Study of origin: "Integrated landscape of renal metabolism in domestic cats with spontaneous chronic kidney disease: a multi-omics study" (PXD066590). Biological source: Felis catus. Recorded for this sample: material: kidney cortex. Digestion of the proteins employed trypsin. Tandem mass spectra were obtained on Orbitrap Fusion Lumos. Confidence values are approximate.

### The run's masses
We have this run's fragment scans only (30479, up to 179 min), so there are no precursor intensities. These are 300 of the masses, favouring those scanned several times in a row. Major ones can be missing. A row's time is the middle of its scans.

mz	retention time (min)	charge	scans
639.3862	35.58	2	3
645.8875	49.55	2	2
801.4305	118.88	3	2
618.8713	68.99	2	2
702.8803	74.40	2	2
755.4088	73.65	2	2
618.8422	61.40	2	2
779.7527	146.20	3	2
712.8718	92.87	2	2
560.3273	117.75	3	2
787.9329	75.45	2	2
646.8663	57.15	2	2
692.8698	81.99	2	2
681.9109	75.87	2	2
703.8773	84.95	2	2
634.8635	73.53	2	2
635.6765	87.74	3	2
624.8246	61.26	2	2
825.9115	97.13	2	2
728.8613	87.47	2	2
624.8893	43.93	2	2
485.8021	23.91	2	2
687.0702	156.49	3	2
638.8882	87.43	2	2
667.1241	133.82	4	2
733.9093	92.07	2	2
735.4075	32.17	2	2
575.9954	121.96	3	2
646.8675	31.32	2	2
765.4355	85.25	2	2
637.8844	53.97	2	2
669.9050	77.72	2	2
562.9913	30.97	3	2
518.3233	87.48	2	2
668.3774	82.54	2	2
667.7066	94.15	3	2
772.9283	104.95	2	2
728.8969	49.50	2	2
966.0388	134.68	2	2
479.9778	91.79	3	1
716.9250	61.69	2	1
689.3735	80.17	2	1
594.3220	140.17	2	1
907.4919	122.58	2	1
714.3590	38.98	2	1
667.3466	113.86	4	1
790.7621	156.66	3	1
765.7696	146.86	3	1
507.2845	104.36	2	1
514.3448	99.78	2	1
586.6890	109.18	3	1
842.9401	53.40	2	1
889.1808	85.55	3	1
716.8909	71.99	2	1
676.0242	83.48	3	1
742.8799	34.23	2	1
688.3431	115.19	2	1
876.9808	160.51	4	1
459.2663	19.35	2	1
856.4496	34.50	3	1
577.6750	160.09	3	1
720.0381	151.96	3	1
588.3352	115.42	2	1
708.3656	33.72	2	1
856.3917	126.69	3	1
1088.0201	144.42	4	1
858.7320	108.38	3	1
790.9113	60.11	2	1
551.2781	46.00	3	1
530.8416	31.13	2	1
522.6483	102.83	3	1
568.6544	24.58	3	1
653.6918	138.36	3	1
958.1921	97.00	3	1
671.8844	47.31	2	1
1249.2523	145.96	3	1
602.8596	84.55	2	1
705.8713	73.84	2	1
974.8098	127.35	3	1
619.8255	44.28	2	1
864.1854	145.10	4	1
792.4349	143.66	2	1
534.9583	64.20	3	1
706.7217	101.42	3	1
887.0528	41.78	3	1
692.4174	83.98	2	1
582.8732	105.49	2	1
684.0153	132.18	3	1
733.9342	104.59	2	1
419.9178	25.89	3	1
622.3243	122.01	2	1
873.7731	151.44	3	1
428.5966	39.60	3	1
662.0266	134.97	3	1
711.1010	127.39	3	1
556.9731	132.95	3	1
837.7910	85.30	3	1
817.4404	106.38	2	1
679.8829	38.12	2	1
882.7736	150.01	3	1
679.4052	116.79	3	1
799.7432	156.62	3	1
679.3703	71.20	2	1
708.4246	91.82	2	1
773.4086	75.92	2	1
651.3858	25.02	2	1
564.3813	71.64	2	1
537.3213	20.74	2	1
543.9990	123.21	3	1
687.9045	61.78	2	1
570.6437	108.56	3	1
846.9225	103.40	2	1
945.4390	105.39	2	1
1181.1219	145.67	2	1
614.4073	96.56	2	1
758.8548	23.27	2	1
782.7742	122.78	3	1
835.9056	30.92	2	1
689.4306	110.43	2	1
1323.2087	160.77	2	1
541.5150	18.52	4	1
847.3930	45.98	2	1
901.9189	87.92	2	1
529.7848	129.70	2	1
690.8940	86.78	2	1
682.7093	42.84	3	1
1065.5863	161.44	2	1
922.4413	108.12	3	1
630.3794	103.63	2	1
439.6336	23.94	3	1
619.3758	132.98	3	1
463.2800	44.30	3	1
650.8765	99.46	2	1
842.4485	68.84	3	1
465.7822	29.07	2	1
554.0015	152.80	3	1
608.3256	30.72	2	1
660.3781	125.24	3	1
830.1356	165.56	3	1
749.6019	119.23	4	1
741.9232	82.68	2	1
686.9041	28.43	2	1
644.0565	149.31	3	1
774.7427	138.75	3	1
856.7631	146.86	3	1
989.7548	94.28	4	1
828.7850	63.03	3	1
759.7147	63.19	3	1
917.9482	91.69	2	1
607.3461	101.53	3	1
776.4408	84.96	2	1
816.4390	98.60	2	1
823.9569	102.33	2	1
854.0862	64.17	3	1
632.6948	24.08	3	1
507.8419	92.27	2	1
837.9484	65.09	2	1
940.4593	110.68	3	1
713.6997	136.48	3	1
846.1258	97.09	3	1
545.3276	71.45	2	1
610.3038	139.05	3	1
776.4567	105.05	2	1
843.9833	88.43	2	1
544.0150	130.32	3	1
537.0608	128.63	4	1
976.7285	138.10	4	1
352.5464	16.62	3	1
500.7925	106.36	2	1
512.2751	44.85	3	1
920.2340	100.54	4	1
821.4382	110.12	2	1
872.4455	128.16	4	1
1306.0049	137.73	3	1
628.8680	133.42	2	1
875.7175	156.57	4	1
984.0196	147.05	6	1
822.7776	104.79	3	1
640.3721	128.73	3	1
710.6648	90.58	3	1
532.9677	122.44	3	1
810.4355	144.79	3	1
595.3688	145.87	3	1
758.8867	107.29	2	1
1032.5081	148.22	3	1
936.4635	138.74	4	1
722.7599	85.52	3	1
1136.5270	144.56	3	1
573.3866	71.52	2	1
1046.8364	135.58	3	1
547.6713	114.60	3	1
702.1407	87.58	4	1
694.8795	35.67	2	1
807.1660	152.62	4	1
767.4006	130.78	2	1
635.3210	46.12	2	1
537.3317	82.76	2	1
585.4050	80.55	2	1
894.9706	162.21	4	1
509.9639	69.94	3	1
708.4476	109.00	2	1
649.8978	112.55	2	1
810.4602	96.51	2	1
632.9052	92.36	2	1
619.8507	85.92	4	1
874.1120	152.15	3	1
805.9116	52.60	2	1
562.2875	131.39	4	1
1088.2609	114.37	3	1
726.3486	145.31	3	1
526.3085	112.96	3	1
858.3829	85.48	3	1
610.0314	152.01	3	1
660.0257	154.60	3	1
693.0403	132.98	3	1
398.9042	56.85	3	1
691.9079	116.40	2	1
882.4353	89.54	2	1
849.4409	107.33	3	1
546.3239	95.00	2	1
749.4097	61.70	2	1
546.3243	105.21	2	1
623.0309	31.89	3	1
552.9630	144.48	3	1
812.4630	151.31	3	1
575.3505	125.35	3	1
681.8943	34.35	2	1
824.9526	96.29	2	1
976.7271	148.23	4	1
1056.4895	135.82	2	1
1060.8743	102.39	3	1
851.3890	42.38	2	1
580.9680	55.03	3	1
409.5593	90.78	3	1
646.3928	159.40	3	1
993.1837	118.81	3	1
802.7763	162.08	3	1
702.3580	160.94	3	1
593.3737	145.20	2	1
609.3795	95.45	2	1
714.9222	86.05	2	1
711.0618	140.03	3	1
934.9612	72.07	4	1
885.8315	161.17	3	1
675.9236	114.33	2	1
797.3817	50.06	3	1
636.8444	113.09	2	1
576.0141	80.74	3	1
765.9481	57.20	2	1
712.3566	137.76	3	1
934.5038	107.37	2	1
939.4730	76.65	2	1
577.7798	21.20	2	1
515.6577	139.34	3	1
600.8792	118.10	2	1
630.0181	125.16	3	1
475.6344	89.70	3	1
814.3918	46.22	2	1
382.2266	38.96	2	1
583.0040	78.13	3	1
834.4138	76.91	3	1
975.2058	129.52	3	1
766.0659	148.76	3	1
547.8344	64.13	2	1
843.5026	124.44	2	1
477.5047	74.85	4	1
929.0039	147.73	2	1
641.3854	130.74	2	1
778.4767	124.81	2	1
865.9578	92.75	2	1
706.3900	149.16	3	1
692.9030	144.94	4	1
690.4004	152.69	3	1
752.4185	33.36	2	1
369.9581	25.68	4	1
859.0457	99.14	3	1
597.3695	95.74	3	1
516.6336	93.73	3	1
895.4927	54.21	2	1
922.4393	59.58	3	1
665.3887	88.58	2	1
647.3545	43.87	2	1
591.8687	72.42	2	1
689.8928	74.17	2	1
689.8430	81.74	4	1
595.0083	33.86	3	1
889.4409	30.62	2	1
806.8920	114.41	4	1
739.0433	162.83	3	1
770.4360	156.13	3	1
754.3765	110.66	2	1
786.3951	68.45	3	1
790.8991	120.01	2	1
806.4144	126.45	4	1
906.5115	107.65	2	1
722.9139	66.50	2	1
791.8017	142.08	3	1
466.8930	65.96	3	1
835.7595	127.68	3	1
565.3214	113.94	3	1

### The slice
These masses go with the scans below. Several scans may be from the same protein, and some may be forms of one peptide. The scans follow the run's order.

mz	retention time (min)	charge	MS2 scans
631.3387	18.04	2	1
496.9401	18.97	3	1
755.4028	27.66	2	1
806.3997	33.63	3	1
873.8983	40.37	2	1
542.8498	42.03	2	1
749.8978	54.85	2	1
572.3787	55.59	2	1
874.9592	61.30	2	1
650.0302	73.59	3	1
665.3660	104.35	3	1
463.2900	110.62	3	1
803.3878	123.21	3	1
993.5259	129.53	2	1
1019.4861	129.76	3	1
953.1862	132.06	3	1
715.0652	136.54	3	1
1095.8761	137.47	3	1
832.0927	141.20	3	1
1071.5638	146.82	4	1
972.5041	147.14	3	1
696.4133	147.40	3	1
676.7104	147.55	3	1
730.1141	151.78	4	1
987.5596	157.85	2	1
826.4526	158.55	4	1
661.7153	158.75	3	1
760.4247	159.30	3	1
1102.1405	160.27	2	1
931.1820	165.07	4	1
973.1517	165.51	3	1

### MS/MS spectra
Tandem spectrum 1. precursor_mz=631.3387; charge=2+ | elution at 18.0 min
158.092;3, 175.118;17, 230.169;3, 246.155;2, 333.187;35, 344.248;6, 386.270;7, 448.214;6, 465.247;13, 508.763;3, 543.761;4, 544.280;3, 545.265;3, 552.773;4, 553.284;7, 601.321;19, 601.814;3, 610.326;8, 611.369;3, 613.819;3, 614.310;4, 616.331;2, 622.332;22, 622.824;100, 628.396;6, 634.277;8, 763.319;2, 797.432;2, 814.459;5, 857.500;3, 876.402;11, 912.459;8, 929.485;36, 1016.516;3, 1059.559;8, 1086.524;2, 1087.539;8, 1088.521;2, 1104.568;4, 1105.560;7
Assignments:
m/z 175.118: y1+
m/z 246.155: y2+
m/z 333.187: y3+
m/z 448.214: y4+
m/z 634.277: y6+
m/z 763.319: y7+
m/z 876.402: y8+
m/z 386.270: b1+
m/z 628.396: b3+
m/z 814.459: b5+
m/z 929.485: b6+
m/z 465.247: b6++
m/z 1016.516: b7+
m/z 508.763: b7++
m/z 544.280: b8++
m/z 158.092: y1-NH3+
m/z 611.369: b3-NH3+
m/z 797.432: b5-NH3+
m/z 912.459: b6-NH3+
m/z 622.332: prec-H2O++
m/z 622.824: prec-NH3++
m/z 230.169: cleaved tag
Plausible peptides:
1. [TMT6plex]-RLEGEDSAR	0.99

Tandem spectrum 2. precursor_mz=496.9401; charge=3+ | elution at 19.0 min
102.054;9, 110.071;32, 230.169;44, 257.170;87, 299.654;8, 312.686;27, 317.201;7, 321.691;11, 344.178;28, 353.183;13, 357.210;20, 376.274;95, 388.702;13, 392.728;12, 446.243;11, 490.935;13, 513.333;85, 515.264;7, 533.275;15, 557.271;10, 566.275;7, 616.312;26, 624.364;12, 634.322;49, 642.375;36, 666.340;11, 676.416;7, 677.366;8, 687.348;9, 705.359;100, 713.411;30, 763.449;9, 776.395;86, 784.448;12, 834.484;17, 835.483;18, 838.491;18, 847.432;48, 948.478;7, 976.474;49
Assignments:
m/z 376.274: y1+
m/z 513.333: y2+
m/z 257.170: y2++
m/z 642.375: y3+
m/z 321.691: y3++
m/z 713.411: y4+
m/z 357.210: y4++
m/z 784.448: y5+
m/z 392.728: y5++
m/z 317.201: b1+
m/z 446.243: b2+
m/z 533.275: b3+
m/z 634.322: b4+
m/z 705.359: b5+
m/z 776.395: b6+
m/z 847.432: b7+
m/z 976.474: b8+
m/z 557.271: b9++
m/z 624.364: y3-H2O+
m/z 312.686: y3-H2O++
m/z 515.264: b3-H2O+
m/z 616.312: b4-H2O+
m/z 687.348: b5-H2O+
m/z 677.366: a5+
m/z 948.478: a8+
m/z 490.935: prec-H2O+++
m/z 102.054: imm. E
m/z 110.071: imm. H
m/z 230.169: cleaved tag
Plausible peptides:
1. [TMT6plex]-SESTAAAEHK[TMT6plex]	0.99

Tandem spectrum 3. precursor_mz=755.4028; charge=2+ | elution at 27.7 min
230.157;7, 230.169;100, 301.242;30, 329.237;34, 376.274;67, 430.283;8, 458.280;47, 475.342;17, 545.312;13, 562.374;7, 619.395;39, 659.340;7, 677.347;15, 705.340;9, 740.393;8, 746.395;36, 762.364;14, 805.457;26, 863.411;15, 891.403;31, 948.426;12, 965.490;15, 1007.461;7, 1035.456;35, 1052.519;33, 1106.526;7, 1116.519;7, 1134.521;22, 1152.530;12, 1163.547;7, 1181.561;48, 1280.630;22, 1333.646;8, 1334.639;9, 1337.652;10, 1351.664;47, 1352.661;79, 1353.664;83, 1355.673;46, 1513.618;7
Assignments:
m/z 376.274: y1+
m/z 475.342: y2+
m/z 562.374: y3+
m/z 619.395: y4+
m/z 805.457: y6+
m/z 965.490: y7+
m/z 1052.519: y8+
m/z 1181.561: y9+
m/z 329.237: b1+
m/z 458.280: b2+
m/z 545.312: b3+
m/z 705.340: b4+
m/z 762.364: b5+
m/z 891.403: b6+
m/z 948.426: b7+
m/z 1035.456: b8+
m/z 1134.521: b9+
m/z 1163.547: y9-H2O+
m/z 1116.519: b9-H2O+
m/z 301.242: a1+
m/z 430.283: a2+
m/z 677.347: a4+
m/z 863.411: a6+
m/z 1007.461: a8+
m/z 1106.526: a9+
m/z 746.395: prec-H2O++
m/z 230.169: cleaved tag
Plausible peptides:
1. [TMT6plex]-VESC[Carbamidomethyl]GEGSVK[TMT6plex]	0.99

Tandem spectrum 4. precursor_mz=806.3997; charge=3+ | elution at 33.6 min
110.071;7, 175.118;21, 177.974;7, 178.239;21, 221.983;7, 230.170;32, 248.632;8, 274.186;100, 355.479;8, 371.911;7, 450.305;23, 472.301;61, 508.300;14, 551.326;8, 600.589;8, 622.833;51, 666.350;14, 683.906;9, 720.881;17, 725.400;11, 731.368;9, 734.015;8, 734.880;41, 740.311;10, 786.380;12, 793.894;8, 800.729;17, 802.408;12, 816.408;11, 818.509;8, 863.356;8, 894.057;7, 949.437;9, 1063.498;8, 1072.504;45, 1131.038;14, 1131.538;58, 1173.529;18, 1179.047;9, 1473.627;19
Assignments:
m/z 175.118: y1+
m/z 274.186: y2+
m/z 786.380: y6+
m/z 949.437: y7+
m/z 1173.529: y9+
m/z 508.300: b6++
m/z 622.833: b8++
m/z 666.350: b9++
m/z 734.880: b10++
m/z 816.408: b11++
m/z 1072.504: b15++
m/z 1063.498: b15-H2O++
m/z 800.729: prec-NH3+++
m/z 110.071: imm. H
m/z 230.170: cleaved tag
Plausible peptides:
1. [TMT6plex]-GAGQK[TMT6plex]DNDSHYYFSDVR	0.90

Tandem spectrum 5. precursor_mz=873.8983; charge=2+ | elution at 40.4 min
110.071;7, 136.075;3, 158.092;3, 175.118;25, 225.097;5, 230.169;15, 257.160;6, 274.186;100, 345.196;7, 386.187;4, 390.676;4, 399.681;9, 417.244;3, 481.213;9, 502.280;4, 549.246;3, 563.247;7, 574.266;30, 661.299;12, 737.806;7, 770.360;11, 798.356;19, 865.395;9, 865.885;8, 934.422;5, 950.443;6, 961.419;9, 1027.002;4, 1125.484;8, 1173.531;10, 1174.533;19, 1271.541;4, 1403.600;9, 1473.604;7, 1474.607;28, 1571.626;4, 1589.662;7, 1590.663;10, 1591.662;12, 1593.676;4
Relative to scan 4, this peptide measures about 670.40 Da lighter. Shared peaks include that scan's y1+, y2+ and y9+. Moved by the same mass, divided by the ion's charge: that scan's b11++ to 481.213 (b6++ here).
Assignments:
m/z 175.118: y1+
m/z 274.186: y2+
m/z 1173.531: y9+
m/z 345.196: b1+
m/z 574.266: b3+
m/z 661.299: b4+
m/z 798.356: b5+
m/z 961.419: b6+
m/z 481.213: b6++
m/z 1271.541: b8+
m/z 1473.604: b10+
m/z 158.092: y1-NH3+
m/z 257.160: y2-NH3+
m/z 770.360: a5+
m/z 225.097: internal SH
m/z 110.071: imm. H
m/z 136.075: imm. Y
m/z 230.169: cleaved tag
Plausible peptides:
1. [TMT6plex]-DNDSHYYFSDVR	0.99

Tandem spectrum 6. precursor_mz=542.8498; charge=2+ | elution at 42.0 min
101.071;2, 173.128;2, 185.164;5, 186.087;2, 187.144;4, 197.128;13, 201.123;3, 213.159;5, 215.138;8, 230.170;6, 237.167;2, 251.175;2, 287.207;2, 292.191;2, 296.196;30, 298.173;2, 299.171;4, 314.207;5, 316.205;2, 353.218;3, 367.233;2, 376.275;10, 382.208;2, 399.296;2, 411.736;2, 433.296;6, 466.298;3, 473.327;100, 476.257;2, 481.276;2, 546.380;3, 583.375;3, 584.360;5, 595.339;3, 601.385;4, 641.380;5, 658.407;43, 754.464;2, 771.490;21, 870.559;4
Assignments:
m/z 376.275: y1+
m/z 473.327: y2+
m/z 601.385: y3+
m/z 658.407: y4+
m/z 771.490: y5+
m/z 870.559: y6+
m/z 215.138: b2+
m/z 314.207: b3+
m/z 583.375: y3-H2O+
m/z 584.360: y3-NH3+
m/z 641.380: y4-NH3+
m/z 754.464: y5-NH3+
m/z 197.128: b2-H2O+
m/z 296.196: b3-H2O+
m/z 466.298: b5-H2O+
m/z 595.339: b6-NH3+
m/z 187.144: a2+
m/z 173.128: internal TV-CO
m/z 185.164: internal VL-CO
m/z 186.087: internal GQ
m/z 201.123: internal TV
m/z 213.159: internal VL
m/z 299.171: internal LGQ
m/z 101.071: imm. Q
m/z 230.170: cleaved tag
Plausible peptides:
1. LTVLGQPK[TMT6plex]	0.99

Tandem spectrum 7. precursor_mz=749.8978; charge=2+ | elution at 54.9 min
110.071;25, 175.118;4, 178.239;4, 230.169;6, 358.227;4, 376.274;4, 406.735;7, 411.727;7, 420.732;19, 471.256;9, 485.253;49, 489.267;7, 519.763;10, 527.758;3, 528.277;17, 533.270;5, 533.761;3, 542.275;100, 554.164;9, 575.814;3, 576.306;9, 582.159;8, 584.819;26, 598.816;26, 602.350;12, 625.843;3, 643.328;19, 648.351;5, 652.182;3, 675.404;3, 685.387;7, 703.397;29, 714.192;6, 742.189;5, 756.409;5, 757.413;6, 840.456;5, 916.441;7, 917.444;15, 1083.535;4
Assignments: -
Plausible peptides: no reliable match

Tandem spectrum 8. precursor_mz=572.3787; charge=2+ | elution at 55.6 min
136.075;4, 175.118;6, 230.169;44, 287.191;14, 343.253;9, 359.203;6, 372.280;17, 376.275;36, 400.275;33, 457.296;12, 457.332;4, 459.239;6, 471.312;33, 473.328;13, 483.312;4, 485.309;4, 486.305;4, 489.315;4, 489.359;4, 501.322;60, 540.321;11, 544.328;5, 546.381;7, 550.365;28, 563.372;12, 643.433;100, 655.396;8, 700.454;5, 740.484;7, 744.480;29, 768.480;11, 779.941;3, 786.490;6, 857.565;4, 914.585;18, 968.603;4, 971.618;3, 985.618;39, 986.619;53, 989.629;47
Assignments:
m/z 376.275: y1+
m/z 489.359: y2+
m/z 546.381: y3+
m/z 643.433: y4+
m/z 744.480: y5+
m/z 857.565: y6+
m/z 287.191: b1+
m/z 400.275: b2+
m/z 501.322: b3+
m/z 655.396: b5+
m/z 768.480: b6+
m/z 483.312: b3-H2O+
m/z 372.280: a2+
m/z 473.328: a3+
m/z 740.484: a6+
m/z 563.372: prec-H2O++
m/z 230.169: cleaved tag
Plausible peptides:
1. [TMT6plex]-GLTPGLK[TMT6plex]	0.99

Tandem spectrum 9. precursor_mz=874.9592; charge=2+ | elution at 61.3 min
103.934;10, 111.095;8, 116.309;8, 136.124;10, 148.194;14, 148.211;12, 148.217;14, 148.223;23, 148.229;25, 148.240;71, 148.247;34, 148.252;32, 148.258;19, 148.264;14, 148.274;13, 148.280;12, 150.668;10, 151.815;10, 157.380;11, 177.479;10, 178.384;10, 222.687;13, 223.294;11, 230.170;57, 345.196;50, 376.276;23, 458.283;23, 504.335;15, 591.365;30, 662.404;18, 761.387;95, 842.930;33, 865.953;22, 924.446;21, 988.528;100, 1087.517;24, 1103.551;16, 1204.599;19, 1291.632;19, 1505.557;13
Assignments: -
Plausible peptides: none found

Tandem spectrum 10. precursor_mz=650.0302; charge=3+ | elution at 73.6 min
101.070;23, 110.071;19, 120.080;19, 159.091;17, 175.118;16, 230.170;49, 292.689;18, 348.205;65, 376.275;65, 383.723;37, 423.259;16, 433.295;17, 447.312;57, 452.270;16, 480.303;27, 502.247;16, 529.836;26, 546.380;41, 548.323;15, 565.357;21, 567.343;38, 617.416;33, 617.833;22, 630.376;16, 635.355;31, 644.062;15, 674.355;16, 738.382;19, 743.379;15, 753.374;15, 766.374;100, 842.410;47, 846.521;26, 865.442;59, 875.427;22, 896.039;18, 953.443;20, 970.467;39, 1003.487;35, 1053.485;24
Assignments:
m/z 376.275: y1+
m/z 447.312: y2+
m/z 546.380: y3+
m/z 617.416: y4+
m/z 846.521: y6+
m/z 674.355: b4+
m/z 875.427: b6+
m/z 1003.487: b7+
m/z 743.379: b5-H2O+
m/z 101.070: imm. Q
m/z 230.170: cleaved tag
Plausible peptides:
1. [TMT6plex]-LEDSSNQVTQAVAK[TMT6plex]	0.99

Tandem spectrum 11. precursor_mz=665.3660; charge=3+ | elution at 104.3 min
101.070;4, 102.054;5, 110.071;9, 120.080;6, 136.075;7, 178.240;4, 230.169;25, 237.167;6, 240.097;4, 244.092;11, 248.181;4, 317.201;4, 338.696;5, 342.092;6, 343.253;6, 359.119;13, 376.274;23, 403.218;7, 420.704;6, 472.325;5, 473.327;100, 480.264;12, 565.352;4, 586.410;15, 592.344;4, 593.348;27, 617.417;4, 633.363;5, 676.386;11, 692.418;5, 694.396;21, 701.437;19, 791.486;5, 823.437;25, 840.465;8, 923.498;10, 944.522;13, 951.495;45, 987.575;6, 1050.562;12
Assignments:
m/z 376.274: y1+
m/z 473.327: y2+
m/z 237.167: y2++
m/z 586.410: y3+
m/z 701.437: y4+
m/z 944.522: y6+
m/z 317.201: b1+
m/z 480.264: b2+
m/z 593.348: b3+
m/z 694.396: b4+
m/z 823.437: b5+
m/z 951.495: b6+
m/z 1050.562: b7+
m/z 676.386: b4-H2O+
m/z 565.352: a3+
m/z 923.498: a6+
m/z 244.092: internal N[Deamidated]Q
m/z 359.119: internal N[Deamidated]QD
m/z 101.070: imm. Q
m/z 102.054: imm. E
m/z 136.075: imm. Y
m/z 230.169: cleaved tag
Plausible peptides:
1. [TMT6plex]-SYLTEQVN[Deamidated]QDLPK[TMT6plex]	0.75
2. [TMT6plex]-SYLTEQVNQ[Deamidated]DLPK[TMT6plex]	0.25
Positional isomers that this scan does not fully resolve.

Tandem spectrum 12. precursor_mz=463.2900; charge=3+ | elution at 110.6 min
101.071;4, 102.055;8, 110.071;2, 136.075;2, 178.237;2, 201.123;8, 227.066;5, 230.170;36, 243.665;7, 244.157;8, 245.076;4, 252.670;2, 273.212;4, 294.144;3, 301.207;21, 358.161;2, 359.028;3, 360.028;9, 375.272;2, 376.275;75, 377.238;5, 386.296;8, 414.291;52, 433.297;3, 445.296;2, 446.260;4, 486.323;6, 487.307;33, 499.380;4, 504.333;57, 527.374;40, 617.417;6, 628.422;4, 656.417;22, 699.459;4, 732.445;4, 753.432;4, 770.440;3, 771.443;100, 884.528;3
Assignments:
m/z 376.275: y1+
m/z 504.333: y2+
m/z 252.670: y2++
m/z 617.417: y3+
m/z 732.445: y4+
m/z 301.207: b1+
m/z 414.291: b2+
m/z 527.374: b3+
m/z 656.417: b4+
m/z 771.443: b5+
m/z 884.528: b6+
m/z 486.323: y2-H2O+
m/z 487.307: y2-NH3+
m/z 244.157: y2-NH3++
m/z 753.432: b5-H2O+
m/z 273.212: a1+
m/z 386.296: a2+
m/z 499.380: a3+
m/z 628.422: a4+
m/z 227.066: internal ED-H2O
m/z 245.076: internal ED
m/z 358.161: internal LED
m/z 101.071: imm. Q
m/z 102.055: imm. E
m/z 230.170: cleaved tag
Plausible peptides:
1. [TMT6plex]-AILEDLQK[TMT6plex]	0.99

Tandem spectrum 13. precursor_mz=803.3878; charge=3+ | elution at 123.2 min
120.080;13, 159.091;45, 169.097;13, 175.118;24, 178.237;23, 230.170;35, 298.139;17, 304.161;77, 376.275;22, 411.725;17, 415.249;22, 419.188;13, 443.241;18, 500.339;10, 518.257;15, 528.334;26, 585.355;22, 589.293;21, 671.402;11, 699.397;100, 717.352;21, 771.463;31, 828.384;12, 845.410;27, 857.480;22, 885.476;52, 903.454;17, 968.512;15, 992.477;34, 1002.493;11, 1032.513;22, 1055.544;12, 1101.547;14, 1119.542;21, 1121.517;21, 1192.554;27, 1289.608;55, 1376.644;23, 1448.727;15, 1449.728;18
Assignments:
m/z 175.118: y1+
m/z 304.161: y2+
m/z 419.188: y3+
m/z 518.257: y4+
m/z 589.293: y5+
m/z 717.352: y6+
m/z 845.410: y7+
m/z 992.477: y8+
m/z 1121.517: y9+
m/z 1192.554: y10+
m/z 1289.608: y11+
m/z 1376.644: y12+
m/z 415.249: b2+
m/z 528.334: b3+
m/z 585.355: b4+
m/z 699.397: b5+
m/z 885.476: b6+
m/z 1032.513: b7+
m/z 1119.542: b8+
m/z 828.384: y7-NH3+
m/z 968.512: b7-CH4SO+
m/z 1055.544: b8-CH4SO+
m/z 500.339: a3+
m/z 671.402: a5+
m/z 857.480: a6+
m/z 169.097: internal PA
m/z 298.139: internal PAE
m/z 120.080: imm. F
m/z 159.091: imm. W
m/z 230.170: cleaved tag
Plausible peptides:
1. [TMT6plex]-GQLGNWM[Oxidation]SPAEFQQAVDER	0.99

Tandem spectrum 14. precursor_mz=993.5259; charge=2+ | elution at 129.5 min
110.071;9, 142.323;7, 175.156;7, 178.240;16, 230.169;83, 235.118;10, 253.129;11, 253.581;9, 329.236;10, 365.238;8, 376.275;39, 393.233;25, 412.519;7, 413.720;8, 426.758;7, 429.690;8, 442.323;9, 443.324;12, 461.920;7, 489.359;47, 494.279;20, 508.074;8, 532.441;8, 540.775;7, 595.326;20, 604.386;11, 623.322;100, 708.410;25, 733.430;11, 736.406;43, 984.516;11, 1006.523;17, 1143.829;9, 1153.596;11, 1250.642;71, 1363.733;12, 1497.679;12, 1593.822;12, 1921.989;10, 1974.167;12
Assignments:
m/z 376.275: y1+
m/z 489.359: y2+
m/z 604.386: y3+
m/z 733.430: y4+
m/z 1006.523: y7+
m/z 1153.596: y8+
m/z 1250.642: y9+
m/z 1363.733: y10+
m/z 1593.822: y12+
m/z 393.233: b1+
m/z 494.279: b2+
m/z 623.322: b3+
m/z 736.406: b4+
m/z 1497.679: b11+
m/z 365.238: a1+
m/z 595.326: a3+
m/z 708.410: a4+
m/z 984.516: prec-H2O++
m/z 230.169: cleaved tag
Plausible peptides:
1. [TMT6plex]-YTELPFGSEEDLK[TMT6plex]	0.99

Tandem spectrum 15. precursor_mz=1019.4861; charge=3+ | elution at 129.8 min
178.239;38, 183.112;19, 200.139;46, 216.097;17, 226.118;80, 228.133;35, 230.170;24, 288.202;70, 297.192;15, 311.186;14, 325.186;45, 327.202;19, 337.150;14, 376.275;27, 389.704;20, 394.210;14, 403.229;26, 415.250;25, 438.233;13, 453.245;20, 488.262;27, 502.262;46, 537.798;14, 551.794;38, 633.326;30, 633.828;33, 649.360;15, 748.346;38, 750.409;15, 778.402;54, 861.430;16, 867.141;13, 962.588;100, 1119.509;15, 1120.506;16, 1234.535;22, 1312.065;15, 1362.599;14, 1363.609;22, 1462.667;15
Assignments:
m/z 288.202: y2+
m/z 403.229: y3+
m/z 748.346: y6+
m/z 861.430: y7+
m/z 1119.509: y9+
m/z 1234.535: y10+
m/z 1362.599: y11+
m/z 228.133: b2+
m/z 327.202: b3+
m/z 200.139: a2+
m/z 325.186: internal PQV
m/z 453.245: internal QPQV
m/z 1120.506: y9+ isotope
m/z 1363.609: y11+ isotope
Plausible peptides:
1. NLVSWESQAQPQVQVQDEEITEDDLR	0.90

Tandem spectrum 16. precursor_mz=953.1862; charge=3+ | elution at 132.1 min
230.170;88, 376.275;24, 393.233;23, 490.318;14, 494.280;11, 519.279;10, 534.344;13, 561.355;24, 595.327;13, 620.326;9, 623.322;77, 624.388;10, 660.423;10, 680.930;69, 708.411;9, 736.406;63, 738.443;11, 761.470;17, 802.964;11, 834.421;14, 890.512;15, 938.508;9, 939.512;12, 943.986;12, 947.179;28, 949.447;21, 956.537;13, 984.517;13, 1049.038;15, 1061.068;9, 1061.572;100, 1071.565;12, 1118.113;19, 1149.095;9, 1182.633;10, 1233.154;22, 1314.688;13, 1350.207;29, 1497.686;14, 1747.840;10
Compared with scan 14, this peptide measures about 871.50 Da heavier. Recurring here: that scan's b1+, b2+, b3+, b4+, b11+ and y1+.
Assignments:
m/z 376.275: y1+
m/z 490.318: y2+
m/z 561.355: y3+
m/z 660.423: y4+
m/z 761.470: y5+
m/z 890.512: y6+
m/z 624.388: y7++
m/z 680.930: y8++
m/z 738.443: y9++
m/z 802.964: y10++
m/z 939.512: y13++
m/z 1061.572: y15++
m/z 1118.113: y16++
m/z 1182.633: y17++
m/z 1233.154: y18++
m/z 393.233: b1+
m/z 494.280: b2+
m/z 623.322: b3+
m/z 736.406: b4+
m/z 1497.686: b11+
m/z 984.517: b13++
m/z 1049.038: b14++
m/z 1149.095: b16++
m/z 595.327: a3+
m/z 708.411: a4+
m/z 947.179: prec-H2O+++
m/z 230.170: cleaved tag
Plausible peptides:
1. [TMT6plex]-YTELPFGSEEDLK[TMT6plex]ETVANK[TMT6plex]	0.99

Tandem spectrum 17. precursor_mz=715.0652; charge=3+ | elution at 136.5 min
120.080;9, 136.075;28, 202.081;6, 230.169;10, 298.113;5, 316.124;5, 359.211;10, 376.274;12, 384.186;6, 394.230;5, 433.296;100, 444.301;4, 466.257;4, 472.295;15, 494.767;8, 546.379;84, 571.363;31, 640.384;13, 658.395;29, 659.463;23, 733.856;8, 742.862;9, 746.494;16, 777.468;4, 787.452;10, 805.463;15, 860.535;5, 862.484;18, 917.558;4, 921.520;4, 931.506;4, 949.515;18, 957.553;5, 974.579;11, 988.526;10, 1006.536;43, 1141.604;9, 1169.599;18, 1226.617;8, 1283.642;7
Assignments:
m/z 376.274: y1+
m/z 433.296: y2+
m/z 546.379: y3+
m/z 659.463: y4+
m/z 746.494: y5+
m/z 860.535: y6+
m/z 917.558: y7+
m/z 974.579: y8+
m/z 359.211: b1+
m/z 472.295: b2+
m/z 571.363: b3+
m/z 658.395: b4+
m/z 805.463: b5+
m/z 862.484: b6+
m/z 949.515: b7+
m/z 1006.536: b8+
m/z 1169.599: b9+
m/z 1226.617: b10+
m/z 1283.642: b11+
m/z 957.553: y8-NH3+
m/z 640.384: b4-H2O+
m/z 787.452: b5-H2O+
m/z 931.506: b7-H2O+
m/z 988.526: b8-H2O+
m/z 444.301: a2+
m/z 777.468: a5+
m/z 921.520: a7+
m/z 1141.604: a9+
m/z 202.081: internal NS
m/z 316.124: internal GGNS
m/z 120.080: imm. F
m/z 136.075: imm. Y
m/z 230.169: cleaved tag
Plausible peptides:
1. [TMT6plex]-EIVSFGSGYGGNSLLGK[TMT6plex]	0.99

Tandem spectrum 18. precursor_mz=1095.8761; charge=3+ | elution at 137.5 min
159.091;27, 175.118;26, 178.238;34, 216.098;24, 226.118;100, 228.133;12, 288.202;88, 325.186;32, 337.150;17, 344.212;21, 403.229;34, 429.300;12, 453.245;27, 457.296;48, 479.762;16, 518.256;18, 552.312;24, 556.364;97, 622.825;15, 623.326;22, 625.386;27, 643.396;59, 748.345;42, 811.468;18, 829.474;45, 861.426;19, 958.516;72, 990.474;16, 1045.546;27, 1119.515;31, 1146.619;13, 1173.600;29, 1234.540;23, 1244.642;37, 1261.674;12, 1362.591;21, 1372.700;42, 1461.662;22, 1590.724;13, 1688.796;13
Against scan 15, this peptide measures about 229.17 Da heavier. The peaks in common include that scan's y2+, y3+, y6+, y7+, y9+, y10+ and y11+. Moved by the same mass: that scan's b2+ to 457.296, b3+ to 556.364.
Assignments:
m/z 175.118: y1+
m/z 288.202: y2+
m/z 403.229: y3+
m/z 518.256: y4+
m/z 748.345: y6+
m/z 861.426: y7+
m/z 990.474: y8+
m/z 1119.515: y9+
m/z 1234.540: y10+
m/z 1362.591: y11+
m/z 1461.662: y12+
m/z 1688.796: y14+
m/z 344.212: b1+
m/z 457.296: b2+
m/z 556.364: b3+
m/z 643.396: b4+
m/z 829.474: b5+
m/z 958.516: b6+
m/z 1045.546: b7+
m/z 1173.600: b8+
m/z 1244.642: b9+
m/z 1372.700: b10+
m/z 625.386: b4-H2O+
m/z 811.468: b5-H2O+
m/z 429.300: a2+
m/z 216.098: internal SQ
m/z 226.118: internal QP
m/z 228.133: internal QV
m/z 325.186: internal PQV
m/z 453.245: internal QPQV
m/z 552.312: internal PQVQV
m/z 159.091: imm. W
Plausible peptides:
1. [TMT6plex]-NLVSWESQAQPQVQVQDEEITEDDLR	0.99

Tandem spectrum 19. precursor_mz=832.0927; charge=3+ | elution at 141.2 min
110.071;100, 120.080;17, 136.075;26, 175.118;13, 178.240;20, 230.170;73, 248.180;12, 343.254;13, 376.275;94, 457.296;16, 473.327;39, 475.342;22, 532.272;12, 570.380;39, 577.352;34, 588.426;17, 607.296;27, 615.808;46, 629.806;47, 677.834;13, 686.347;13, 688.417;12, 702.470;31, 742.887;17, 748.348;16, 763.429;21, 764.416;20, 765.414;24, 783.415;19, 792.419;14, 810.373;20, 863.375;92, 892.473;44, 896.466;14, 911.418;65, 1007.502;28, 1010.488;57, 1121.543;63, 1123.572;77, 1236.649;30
Assignments:
m/z 175.118: y1+
m/z 810.373: y7+
m/z 911.418: y8+
m/z 1010.488: y9+
m/z 1123.572: y10+
m/z 1236.649: y11+
m/z 577.352: b3+
m/z 763.429: b4+
m/z 892.473: b5+
m/z 1007.502: b6+
m/z 1121.543: b7+
m/z 629.806: b8++
m/z 686.347: b9++
m/z 742.887: b10++
m/z 792.419: b11++
m/z 677.834: b9-NH3++
m/z 783.415: b11-H2O++
m/z 110.071: imm. H
m/z 120.080: imm. F
m/z 136.075: imm. Y
m/z 230.170: cleaved tag
Plausible peptides:
1. [TMT6plex]-SLFWEN[Deamidated]NHLLVTSYAENAR	0.95

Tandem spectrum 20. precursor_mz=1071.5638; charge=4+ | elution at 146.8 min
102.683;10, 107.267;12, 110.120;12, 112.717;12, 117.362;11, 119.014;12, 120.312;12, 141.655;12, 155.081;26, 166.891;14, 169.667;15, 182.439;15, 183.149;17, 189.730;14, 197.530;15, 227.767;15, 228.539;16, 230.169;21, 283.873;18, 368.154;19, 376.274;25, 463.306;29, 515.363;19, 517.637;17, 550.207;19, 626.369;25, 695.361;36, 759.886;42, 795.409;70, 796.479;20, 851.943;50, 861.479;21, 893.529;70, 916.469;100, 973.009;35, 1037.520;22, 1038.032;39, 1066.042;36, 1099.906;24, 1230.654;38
Assignments:
m/z 376.274: y1+
m/z 463.306: y2+
m/z 626.369: y3+
m/z 796.479: y5+
m/z 893.529: y6+
m/z 1230.654: y9+
m/z 695.361: b8++
m/z 759.886: b9++
m/z 795.409: b10++
m/z 851.943: b11++
m/z 916.469: b12++
m/z 973.009: b13++
m/z 1037.520: b14++
m/z 1066.042: b15++
m/z 155.081: internal GP
m/z 230.169: cleaved tag
Plausible peptides:
1. [TMT6plex]-K[TMT6plex]LDDQSEDEALELEGPLITPGSGSIYSSPGLYSK[TMT6plex]	0.90

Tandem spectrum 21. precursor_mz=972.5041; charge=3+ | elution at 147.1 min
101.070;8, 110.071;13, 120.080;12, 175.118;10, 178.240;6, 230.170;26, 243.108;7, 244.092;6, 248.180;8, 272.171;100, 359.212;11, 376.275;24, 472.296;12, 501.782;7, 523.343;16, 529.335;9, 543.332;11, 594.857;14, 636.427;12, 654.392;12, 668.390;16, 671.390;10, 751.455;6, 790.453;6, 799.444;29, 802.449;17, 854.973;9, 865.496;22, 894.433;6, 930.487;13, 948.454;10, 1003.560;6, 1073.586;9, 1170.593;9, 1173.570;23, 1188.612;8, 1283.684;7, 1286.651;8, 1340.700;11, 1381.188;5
Assignments:
m/z 376.275: y1+
m/z 523.343: y2+
m/z 636.427: y3+
m/z 751.455: y4+
m/z 865.496: y5+
m/z 501.782: y6++
m/z 1073.586: y7+
m/z 1188.612: y8+
m/z 359.212: b1+
m/z 472.296: b2+
m/z 543.332: b3+
m/z 671.390: b4+
m/z 799.444: b5+
m/z 930.487: b6+
m/z 1173.570: b8+
m/z 1286.651: b9+
m/z 1170.593: y8-H2O+
m/z 1283.684: y9-H2O+
m/z 244.092: internal QD
m/z 101.070: imm. Q
m/z 110.071: imm. H
m/z 120.080: imm. F
m/z 230.170: cleaved tag
Plausible peptides:
1. [TMT6plex]-ELAQQMQDIQAEIDAHNDIFK[TMT6plex]	0.99

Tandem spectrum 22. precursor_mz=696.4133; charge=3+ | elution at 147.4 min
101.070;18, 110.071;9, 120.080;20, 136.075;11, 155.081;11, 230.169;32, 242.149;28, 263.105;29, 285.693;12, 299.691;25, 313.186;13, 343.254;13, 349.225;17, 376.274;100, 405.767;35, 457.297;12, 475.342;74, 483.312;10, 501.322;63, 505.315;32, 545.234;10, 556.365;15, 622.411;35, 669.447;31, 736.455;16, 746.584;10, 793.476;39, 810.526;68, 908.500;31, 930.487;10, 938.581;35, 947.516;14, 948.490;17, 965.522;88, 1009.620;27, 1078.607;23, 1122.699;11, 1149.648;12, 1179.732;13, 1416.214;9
Assignments:
m/z 376.274: y1+
m/z 475.342: y2+
m/z 622.411: y3+
m/z 736.455: y4+
m/z 793.476: y5+
m/z 908.500: y6+
m/z 965.522: y7+
m/z 1078.607: y8+
m/z 1149.648: y9+
m/z 343.254: b1+
m/z 501.322: b3+
m/z 810.526: b6+
m/z 938.581: b7+
m/z 1009.620: b8+
m/z 1122.699: b9+
m/z 1179.732: b10+
m/z 947.516: y7-H2O+
m/z 948.490: y7-NH3+
m/z 483.312: b3-H2O+
m/z 242.149: internal LQ
m/z 313.186: internal LQA
m/z 101.070: imm. Q
m/z 120.080: imm. F
m/z 230.169: cleaved tag
Plausible peptides:
1. [TMT6plex]-LGTPVLQALGDGNFVK[TMT6plex]	0.99

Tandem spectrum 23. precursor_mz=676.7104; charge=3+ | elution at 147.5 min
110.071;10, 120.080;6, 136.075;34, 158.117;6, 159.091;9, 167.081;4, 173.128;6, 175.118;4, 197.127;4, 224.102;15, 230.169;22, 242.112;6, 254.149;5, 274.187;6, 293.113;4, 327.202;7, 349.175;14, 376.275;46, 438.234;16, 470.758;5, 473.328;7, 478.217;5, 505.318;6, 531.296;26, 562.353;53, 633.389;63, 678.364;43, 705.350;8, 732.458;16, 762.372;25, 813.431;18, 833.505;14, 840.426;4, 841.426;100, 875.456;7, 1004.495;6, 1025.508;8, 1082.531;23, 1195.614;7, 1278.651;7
Assignments:
m/z 376.275: y1+
m/z 562.353: y2+
m/z 633.389: y3+
m/z 732.458: y4+
m/z 833.505: y5+
m/z 531.296: b3+
m/z 678.364: b4+
m/z 841.426: b5+
m/z 1025.508: b7+
m/z 1082.531: b8+
m/z 1195.614: b9+
m/z 1278.651: b10-H2O+
m/z 813.431: a5+
m/z 224.102: internal PSG-H2O
m/z 242.112: internal PSG
m/z 120.080: imm. F
m/z 136.075: imm. Y
m/z 159.091: imm. W
m/z 230.169: cleaved tag
Plausible peptides:
1. [TMT6plex]-VSDFYPSGLTVAWK[TMT6plex]	0.99

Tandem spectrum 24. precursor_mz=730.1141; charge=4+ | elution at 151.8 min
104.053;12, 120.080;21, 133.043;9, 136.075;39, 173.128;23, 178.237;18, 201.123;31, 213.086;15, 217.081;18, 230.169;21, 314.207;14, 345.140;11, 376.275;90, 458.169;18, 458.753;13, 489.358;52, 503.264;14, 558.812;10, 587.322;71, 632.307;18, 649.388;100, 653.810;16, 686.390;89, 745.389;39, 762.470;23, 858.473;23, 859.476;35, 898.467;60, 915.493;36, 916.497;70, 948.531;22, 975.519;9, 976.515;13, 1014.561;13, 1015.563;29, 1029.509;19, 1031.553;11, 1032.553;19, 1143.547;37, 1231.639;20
Assignments:
m/z 376.275: y1+
m/z 489.358: y2+
m/z 649.388: y3+
m/z 762.470: y4+
m/z 948.531: y6+
m/z 587.322: b3+
m/z 686.390: b4+
m/z 898.467: b6+
m/z 1029.509: b7+
m/z 1143.547: b8+
m/z 213.086: internal PD
m/z 217.081: internal SE
m/z 458.169: internal PDMN
m/z 104.053: imm. M
m/z 120.080: imm. F
m/z 133.043: imm. C(cam)
m/z 136.075: imm. Y
m/z 230.169: cleaved tag
Plausible peptides:
1. [TMT6plex]-LEDVPDMNYFSVNSEGEIC[Carbamidomethyl]IK[TMT6plex]	0.99

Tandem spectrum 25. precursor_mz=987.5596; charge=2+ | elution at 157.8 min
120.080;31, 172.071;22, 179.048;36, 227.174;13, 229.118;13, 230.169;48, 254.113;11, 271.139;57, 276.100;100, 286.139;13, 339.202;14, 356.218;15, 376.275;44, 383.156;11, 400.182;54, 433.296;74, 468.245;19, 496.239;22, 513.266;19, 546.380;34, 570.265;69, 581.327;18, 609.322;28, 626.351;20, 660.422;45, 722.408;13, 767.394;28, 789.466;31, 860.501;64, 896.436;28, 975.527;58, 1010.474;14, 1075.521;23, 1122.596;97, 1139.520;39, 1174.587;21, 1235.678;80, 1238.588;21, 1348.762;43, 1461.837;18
Assignments:
m/z 376.275: y1+
m/z 433.296: y2+
m/z 546.380: y3+
m/z 660.422: y4+
m/z 789.466: y5+
m/z 860.501: y6+
m/z 975.527: y7+
m/z 1122.596: y8+
m/z 1235.678: y9+
m/z 1348.762: y10+
m/z 1461.837: y11+
m/z 172.071: b2+
m/z 271.139: b3+
m/z 400.182: b4+
m/z 513.266: b5+
m/z 626.351: b6+
m/z 254.113: b3-NH3+
m/z 383.156: b4-NH3+
m/z 496.239: b5-NH3+
m/z 609.322: b6-NH3+
m/z 722.408: b7-NH3+
m/z 227.174: internal IL
m/z 229.118: internal VE
m/z 286.139: internal GVE
m/z 356.218: internal EIL
m/z 120.080: imm. F
m/z 230.169: cleaved tag
Plausible peptides:
1. NGVEILLLFDAENLGK[TMT6plex]	0.99

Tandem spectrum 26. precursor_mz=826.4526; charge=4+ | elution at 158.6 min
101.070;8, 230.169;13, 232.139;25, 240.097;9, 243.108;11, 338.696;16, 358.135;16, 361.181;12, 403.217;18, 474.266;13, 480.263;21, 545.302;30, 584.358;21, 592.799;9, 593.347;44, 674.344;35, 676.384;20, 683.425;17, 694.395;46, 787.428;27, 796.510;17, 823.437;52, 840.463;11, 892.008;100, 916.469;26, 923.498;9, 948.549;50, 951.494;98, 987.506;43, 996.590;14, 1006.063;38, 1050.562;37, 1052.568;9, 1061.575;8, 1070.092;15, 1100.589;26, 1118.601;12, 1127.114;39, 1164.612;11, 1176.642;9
Assignments:
m/z 232.139: y2+
m/z 361.181: y3+
m/z 474.266: y4+
m/z 545.302: y5+
m/z 674.344: y6+
m/z 787.428: y7+
m/z 916.469: y8+
m/z 987.506: y9+
m/z 1100.589: y10+
m/z 892.008: y14++
m/z 948.549: y15++
m/z 1006.063: y16++
m/z 1070.092: y17++
m/z 1127.114: y18++
m/z 1176.642: y19++
m/z 480.263: b2+
m/z 593.347: b3+
m/z 694.395: b4+
m/z 823.437: b5+
m/z 951.494: b6+
m/z 1050.562: b7+
m/z 1164.612: b8+
m/z 1052.568: b14++
m/z 1061.575: y17-NH3++
m/z 1118.601: y18-NH3++
m/z 676.384: b4-H2O+
m/z 923.498: a6+
m/z 243.108: internal NQ
m/z 358.135: internal NQD
m/z 584.358: internal PK[TMT6plex]E
m/z 683.425: internal DLPK[TMT6plex]
m/z 796.510: internal PK[TMT6plex]EVL
m/z 101.070: imm. Q
m/z 230.169: cleaved tag
Plausible peptides:
1. [TMT6plex]-SYLTEQVNQDLPK[TMT6plex]EVLAELEALEGR	0.99

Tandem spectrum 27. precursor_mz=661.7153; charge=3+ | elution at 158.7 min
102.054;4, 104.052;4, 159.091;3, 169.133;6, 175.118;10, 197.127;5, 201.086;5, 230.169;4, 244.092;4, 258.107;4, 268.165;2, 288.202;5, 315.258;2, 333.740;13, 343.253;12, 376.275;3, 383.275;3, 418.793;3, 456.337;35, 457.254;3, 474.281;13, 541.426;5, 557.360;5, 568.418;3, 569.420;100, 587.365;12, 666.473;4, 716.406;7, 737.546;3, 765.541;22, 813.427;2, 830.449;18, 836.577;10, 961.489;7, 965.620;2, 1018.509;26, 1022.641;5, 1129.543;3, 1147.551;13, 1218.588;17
Assignments:
m/z 175.118: y1+
m/z 288.202: y2+
m/z 474.281: y3+
m/z 587.365: y4+
m/z 716.406: y5+
m/z 830.449: y6+
m/z 961.489: y7+
m/z 1018.509: y8+
m/z 1147.551: y9+
m/z 1218.588: y10+
m/z 343.253: b1+
m/z 456.337: b2+
m/z 569.420: b3+
m/z 666.473: b4+
m/z 765.541: b5+
m/z 836.577: b6+
m/z 965.620: b7+
m/z 1022.641: b8+
m/z 457.254: y3-NH3+
m/z 813.427: y6-NH3+
m/z 1129.543: y9-H2O+
m/z 315.258: a1+
m/z 541.426: a3+
m/z 737.546: a5+
m/z 169.133: internal PV-CO
m/z 197.127: internal PV
m/z 201.086: internal AE
m/z 244.092: internal NE
m/z 258.107: internal AEG
m/z 268.165: internal PVA
m/z 102.054: imm. E
m/z 104.052: imm. M
m/z 159.091: imm. W
m/z 230.169: cleaved tag
Plausible peptides:
1. [TMT6plex]-LLIPVAEGMNEIWLR	0.99

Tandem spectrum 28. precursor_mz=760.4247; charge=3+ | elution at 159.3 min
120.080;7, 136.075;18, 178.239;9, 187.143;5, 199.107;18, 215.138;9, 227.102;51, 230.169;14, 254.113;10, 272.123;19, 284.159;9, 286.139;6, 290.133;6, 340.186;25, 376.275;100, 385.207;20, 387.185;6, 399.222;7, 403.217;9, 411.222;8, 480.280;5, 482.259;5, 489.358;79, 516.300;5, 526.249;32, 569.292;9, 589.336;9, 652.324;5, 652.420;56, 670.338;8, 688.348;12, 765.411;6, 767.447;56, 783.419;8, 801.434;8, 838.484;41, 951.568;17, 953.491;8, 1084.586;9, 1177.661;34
Assignments:
m/z 376.275: y1+
m/z 489.358: y2+
m/z 652.420: y3+
m/z 767.447: y4+
m/z 838.484: y5+
m/z 951.568: y6+
m/z 1177.661: y8+
m/z 589.336: y8++
m/z 290.133: b3+
m/z 403.217: b4+
m/z 516.300: b5+
m/z 688.348: b7+
m/z 801.434: b8+
m/z 272.123: b3-H2O+
m/z 385.207: b4-H2O+
m/z 670.338: b7-H2O+
m/z 783.419: b8-H2O+
m/z 1084.586: b11-H2O+
m/z 187.143: internal TI-CO
m/z 199.107: internal PE-CO
m/z 215.138: internal TI
m/z 227.102: internal PE
m/z 286.139: internal LGD
m/z 340.186: internal IPE
m/z 387.185: internal GDIT
m/z 399.222: internal ILGD
m/z 411.222: internal PELA
m/z 526.249: internal PELAD
m/z 136.075: imm. Y
m/z 230.169: cleaved tag
Plausible peptides:
1. TSTILGDITSIPELADYIK[TMT6plex]	0.99

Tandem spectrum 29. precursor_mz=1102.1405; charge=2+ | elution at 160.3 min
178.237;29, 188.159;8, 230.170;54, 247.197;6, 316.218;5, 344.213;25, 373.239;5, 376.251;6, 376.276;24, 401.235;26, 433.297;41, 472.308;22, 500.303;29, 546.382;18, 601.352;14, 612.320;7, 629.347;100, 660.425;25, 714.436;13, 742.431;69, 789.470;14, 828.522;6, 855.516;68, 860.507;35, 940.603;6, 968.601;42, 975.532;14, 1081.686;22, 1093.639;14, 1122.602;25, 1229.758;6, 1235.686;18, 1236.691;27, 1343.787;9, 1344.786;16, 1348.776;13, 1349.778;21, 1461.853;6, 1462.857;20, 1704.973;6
Relative to scan 25, the neutral mass is about 229.16 Da heavier. Recurring here: scan 25's y4+, y5+, y6+, y7+, y8+, y9+, y10+ and y11+. Moved by the same mass: that scan's b2+ to 401.235, b3+ to 500.303, b4+ to 629.347, b5+ to 742.431, b6+ to 855.516.
Assignments:
m/z 376.276: y1+
m/z 433.297: y2+
m/z 546.382: y3+
m/z 660.425: y4+
m/z 789.470: y5+
m/z 860.507: y6+
m/z 975.532: y7+
m/z 1122.602: y8+
m/z 1235.686: y9+
m/z 1348.776: y10+
m/z 1461.853: y11+
m/z 344.213: b1+
m/z 401.235: b2+
m/z 500.303: b3+
m/z 629.347: b4+
m/z 742.431: b5+
m/z 855.516: b6+
m/z 968.601: b7+
m/z 1081.686: b8+
m/z 1343.787: b10+
m/z 612.320: b4-NH3+
m/z 316.218: a1+
m/z 373.239: a2+
m/z 472.308: a3+
m/z 601.352: a4+
m/z 714.436: a5+
m/z 940.603: a7+
m/z 1093.639: prec-NH3++
m/z 230.170: cleaved tag
m/z 1236.691: y9+ isotope
Plausible peptides:
1. [TMT6plex]-NGVEILLLFDAENLGK[TMT6plex]	0.99

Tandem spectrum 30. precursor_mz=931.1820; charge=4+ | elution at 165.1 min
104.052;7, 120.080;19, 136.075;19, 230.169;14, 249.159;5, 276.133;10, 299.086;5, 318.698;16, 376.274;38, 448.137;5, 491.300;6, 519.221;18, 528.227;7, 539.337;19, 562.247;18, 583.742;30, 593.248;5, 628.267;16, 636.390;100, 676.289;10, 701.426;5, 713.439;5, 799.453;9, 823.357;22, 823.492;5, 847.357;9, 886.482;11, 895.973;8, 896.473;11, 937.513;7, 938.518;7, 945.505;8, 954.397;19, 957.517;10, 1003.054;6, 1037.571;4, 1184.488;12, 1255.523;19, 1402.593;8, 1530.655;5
Assignments:
m/z 376.274: y1+
m/z 539.337: y2+
m/z 636.390: y3+
m/z 318.698: y3++
m/z 799.453: y4+
m/z 886.482: y5+
m/z 957.517: y6+
m/z 562.247: b3+
m/z 676.289: b5+
m/z 823.357: b6+
m/z 954.397: b7+
m/z 1184.488: b9+
m/z 1255.523: b10+
m/z 1402.593: b11+
m/z 1530.655: b12+
m/z 276.133: internal FQ
m/z 104.052: imm. M
m/z 120.080: imm. F
m/z 136.075: imm. Y
m/z 230.169: cleaved tag
Plausible peptides:
1. [TMT6plex]-GC[Carbamidomethyl]N[Deamidated]GGFMTEAFQYIIDNNGIDSEASYPYK[TMT6plex] via the M+1 peak	0.90

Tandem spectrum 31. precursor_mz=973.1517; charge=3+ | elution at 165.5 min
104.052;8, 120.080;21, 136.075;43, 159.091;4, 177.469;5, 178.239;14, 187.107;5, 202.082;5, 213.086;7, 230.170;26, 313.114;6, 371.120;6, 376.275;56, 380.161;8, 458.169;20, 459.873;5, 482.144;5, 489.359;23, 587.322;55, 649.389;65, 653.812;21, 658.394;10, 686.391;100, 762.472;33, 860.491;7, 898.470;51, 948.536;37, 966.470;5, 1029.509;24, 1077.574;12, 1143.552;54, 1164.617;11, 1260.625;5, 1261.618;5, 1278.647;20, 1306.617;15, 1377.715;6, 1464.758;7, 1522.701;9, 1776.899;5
Same neutral mass as scan 24, in a different charge state, but 14 min later. Recurring here: that scan's b6+, b7+, b8+, y1+, y2+, y3+, y4+ and y6+.
Assignments:
m/z 376.275: y1+
m/z 489.359: y2+
m/z 649.389: y3+
m/z 762.472: y4+
m/z 948.536: y6+
m/z 1077.574: y7+
m/z 1164.617: y8+
m/z 1278.647: y9+
m/z 1377.715: y10+
m/z 1464.758: y11+
m/z 587.322: b3+
m/z 686.391: b4+
m/z 898.470: b6+
m/z 1029.509: b7+
m/z 1143.552: b8+
m/z 1306.617: b9+
m/z 1261.618: y9-NH3+
m/z 1522.701: b11-H2O+
m/z 658.394: a4+
m/z 187.107: internal SV
m/z 202.082: internal NS
m/z 213.086: internal PD
m/z 458.169: internal PDMN
m/z 104.052: imm. M
m/z 120.080: imm. F
m/z 136.075: imm. Y
m/z 230.170: cleaved tag
Plausible peptides:
1. [TMT6plex]-LEDVPDMNYFSVNSEGEIC[Carbamidomethyl]IK[TMT6plex]	0.99

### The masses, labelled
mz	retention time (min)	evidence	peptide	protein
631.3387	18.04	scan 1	[TMT6plex]-RLEGEDSAR	PCK2
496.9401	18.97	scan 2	[TMT6plex]-SESTAAAEHK[TMT6plex]	PCK2
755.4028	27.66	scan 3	[TMT6plex]-VESC[Carbamidomethyl]GEGSVK[TMT6plex]	BST1
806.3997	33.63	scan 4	[TMT6plex]-GAGQK[TMT6plex]DNDSHYYFSDVR	ACSL5
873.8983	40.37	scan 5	[TMT6plex]-DNDSHYYFSDVR	ACSL5
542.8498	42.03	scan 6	LTVLGQPK[TMT6plex]	Ig lambda variable (A0A291NHC3)
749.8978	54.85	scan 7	unknown	-
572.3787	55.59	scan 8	[TMT6plex]-GLTPGLK[TMT6plex]	ACSL5
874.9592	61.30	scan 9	unknown	-
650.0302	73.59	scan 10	[TMT6plex]-LEDSSNQVTQAVAK[TMT6plex]	UTRN
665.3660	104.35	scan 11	[TMT6plex]-SYLTEQVN[Deamidated]QDLPK[TMT6plex] (site uncertain)	PCK2
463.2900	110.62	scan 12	[TMT6plex]-AILEDLQK[TMT6plex]	ACSL5
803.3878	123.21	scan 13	[TMT6plex]-GQLGNWM[Oxidation]SPAEFQQAVDER	PCK2
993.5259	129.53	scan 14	[TMT6plex]-YTELPFGSEEDLK[TMT6plex]	CTSS
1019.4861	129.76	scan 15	NLVSWESQAQPQVQVQDEEITEDDLR	STX7
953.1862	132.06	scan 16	[TMT6plex]-YTELPFGSEEDLK[TMT6plex]ETVANK[TMT6plex]	CTSS
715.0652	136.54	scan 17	[TMT6plex]-EIVSFGSGYGGNSLLGK[TMT6plex]	PCK2
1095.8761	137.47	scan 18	[TMT6plex]-NLVSWESQAQPQVQVQDEEITEDDLR	STX7
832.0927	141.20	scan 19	[TMT6plex]-SLFWEN[Deamidated]NHLLVTSYAENAR	BST1
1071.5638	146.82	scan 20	[TMT6plex]-K[TMT6plex]LDDQSEDEALELEGPLITPGSGSIYSSPGLYSK[TMT6plex]	FERMT2
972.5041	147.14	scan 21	[TMT6plex]-ELAQQMQDIQAEIDAHNDIFK[TMT6plex]	UTRN
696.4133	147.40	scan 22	[TMT6plex]-LGTPVLQALGDGNFVK[TMT6plex]	PCK2
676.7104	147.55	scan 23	[TMT6plex]-VSDFYPSGLTVAWK[TMT6plex]	Ig lambda variable (A0A291NHC3)
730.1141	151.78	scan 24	[TMT6plex]-LEDVPDMNYFSVNSEGEIC[Carbamidomethyl]IK[TMT6plex]	ACSL5
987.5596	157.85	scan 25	NGVEILLLFDAENLGK[TMT6plex]	ACSL5
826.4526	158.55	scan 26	[TMT6plex]-SYLTEQVNQDLPK[TMT6plex]EVLAELEALEGR	PCK2
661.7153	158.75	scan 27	[TMT6plex]-LLIPVAEGMNEIWLR	FERMT2
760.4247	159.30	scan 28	TSTILGDITSIPELADYIK[TMT6plex]	FERMT2
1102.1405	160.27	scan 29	[TMT6plex]-NGVEILLLFDAENLGK[TMT6plex]	ACSL5
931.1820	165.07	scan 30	[TMT6plex]-GC[Carbamidomethyl]N[Deamidated]GGFMTEAFQYIIDNNGIDSEASYPYK[TMT6plex] via the M+1 peak	CTSS
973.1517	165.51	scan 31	[TMT6plex]-LEDVPDMNYFSVNSEGEIC[Carbamidomethyl]IK[TMT6plex]	ACSL5

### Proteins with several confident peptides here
- Scans 1, 2, 11, 13, 17, 22 and 26: 7 peptides of phosphoenolpyruvate carboxykinase (GTP) (PCK2, A0ABI7ZXR9). These scans cover residues 129-147, 194-209, 245-261, 480-489, 561-569 and 612-636 of its 640 residues.
- Scans 3 and 19: 2 peptides of ADP-ribosyl cyclase/cyclic ADP-ribose hydrolase (BST1, A0ABI7YJ19). These scans cover residues 101-119 and 230-239 of its 313 residues.
- Scans 4, 5, 8, 12, 24, 25, 29 and 31: 6 peptides of Long-chain-fatty-acid--CoA ligase (ACSL5, A0ABI7W132). These scans cover residues 112-128, 254-260, 279-294, 529-549 and 671-678 of its 736 residues.
- Scans 6 and 23: 2 peptides of Ig lambda variable (A0A291NHC3). These scans cover residues 132-139 and 165-178 of its 197 residues.
- Scans 10 and 21: 2 peptides of Utrophin (UTRN, A0ABI7X2K6). These scans cover residues 631-644 and 2491-2511 of its 3436 residues.
- Scans 14, 16 and 30: 3 peptides of Cathepsin S (CTSS, A0ABI7ZW52). These scans cover residues 129-157 and 177-195 of its 281 residues.
- Scans 20, 27 and 28: 3 peptides of PH domain-containing protein (FERMT2, A0ABI7WSM4). These scans cover residues 154-187, 362-380 and 443-457 of its 633 residues.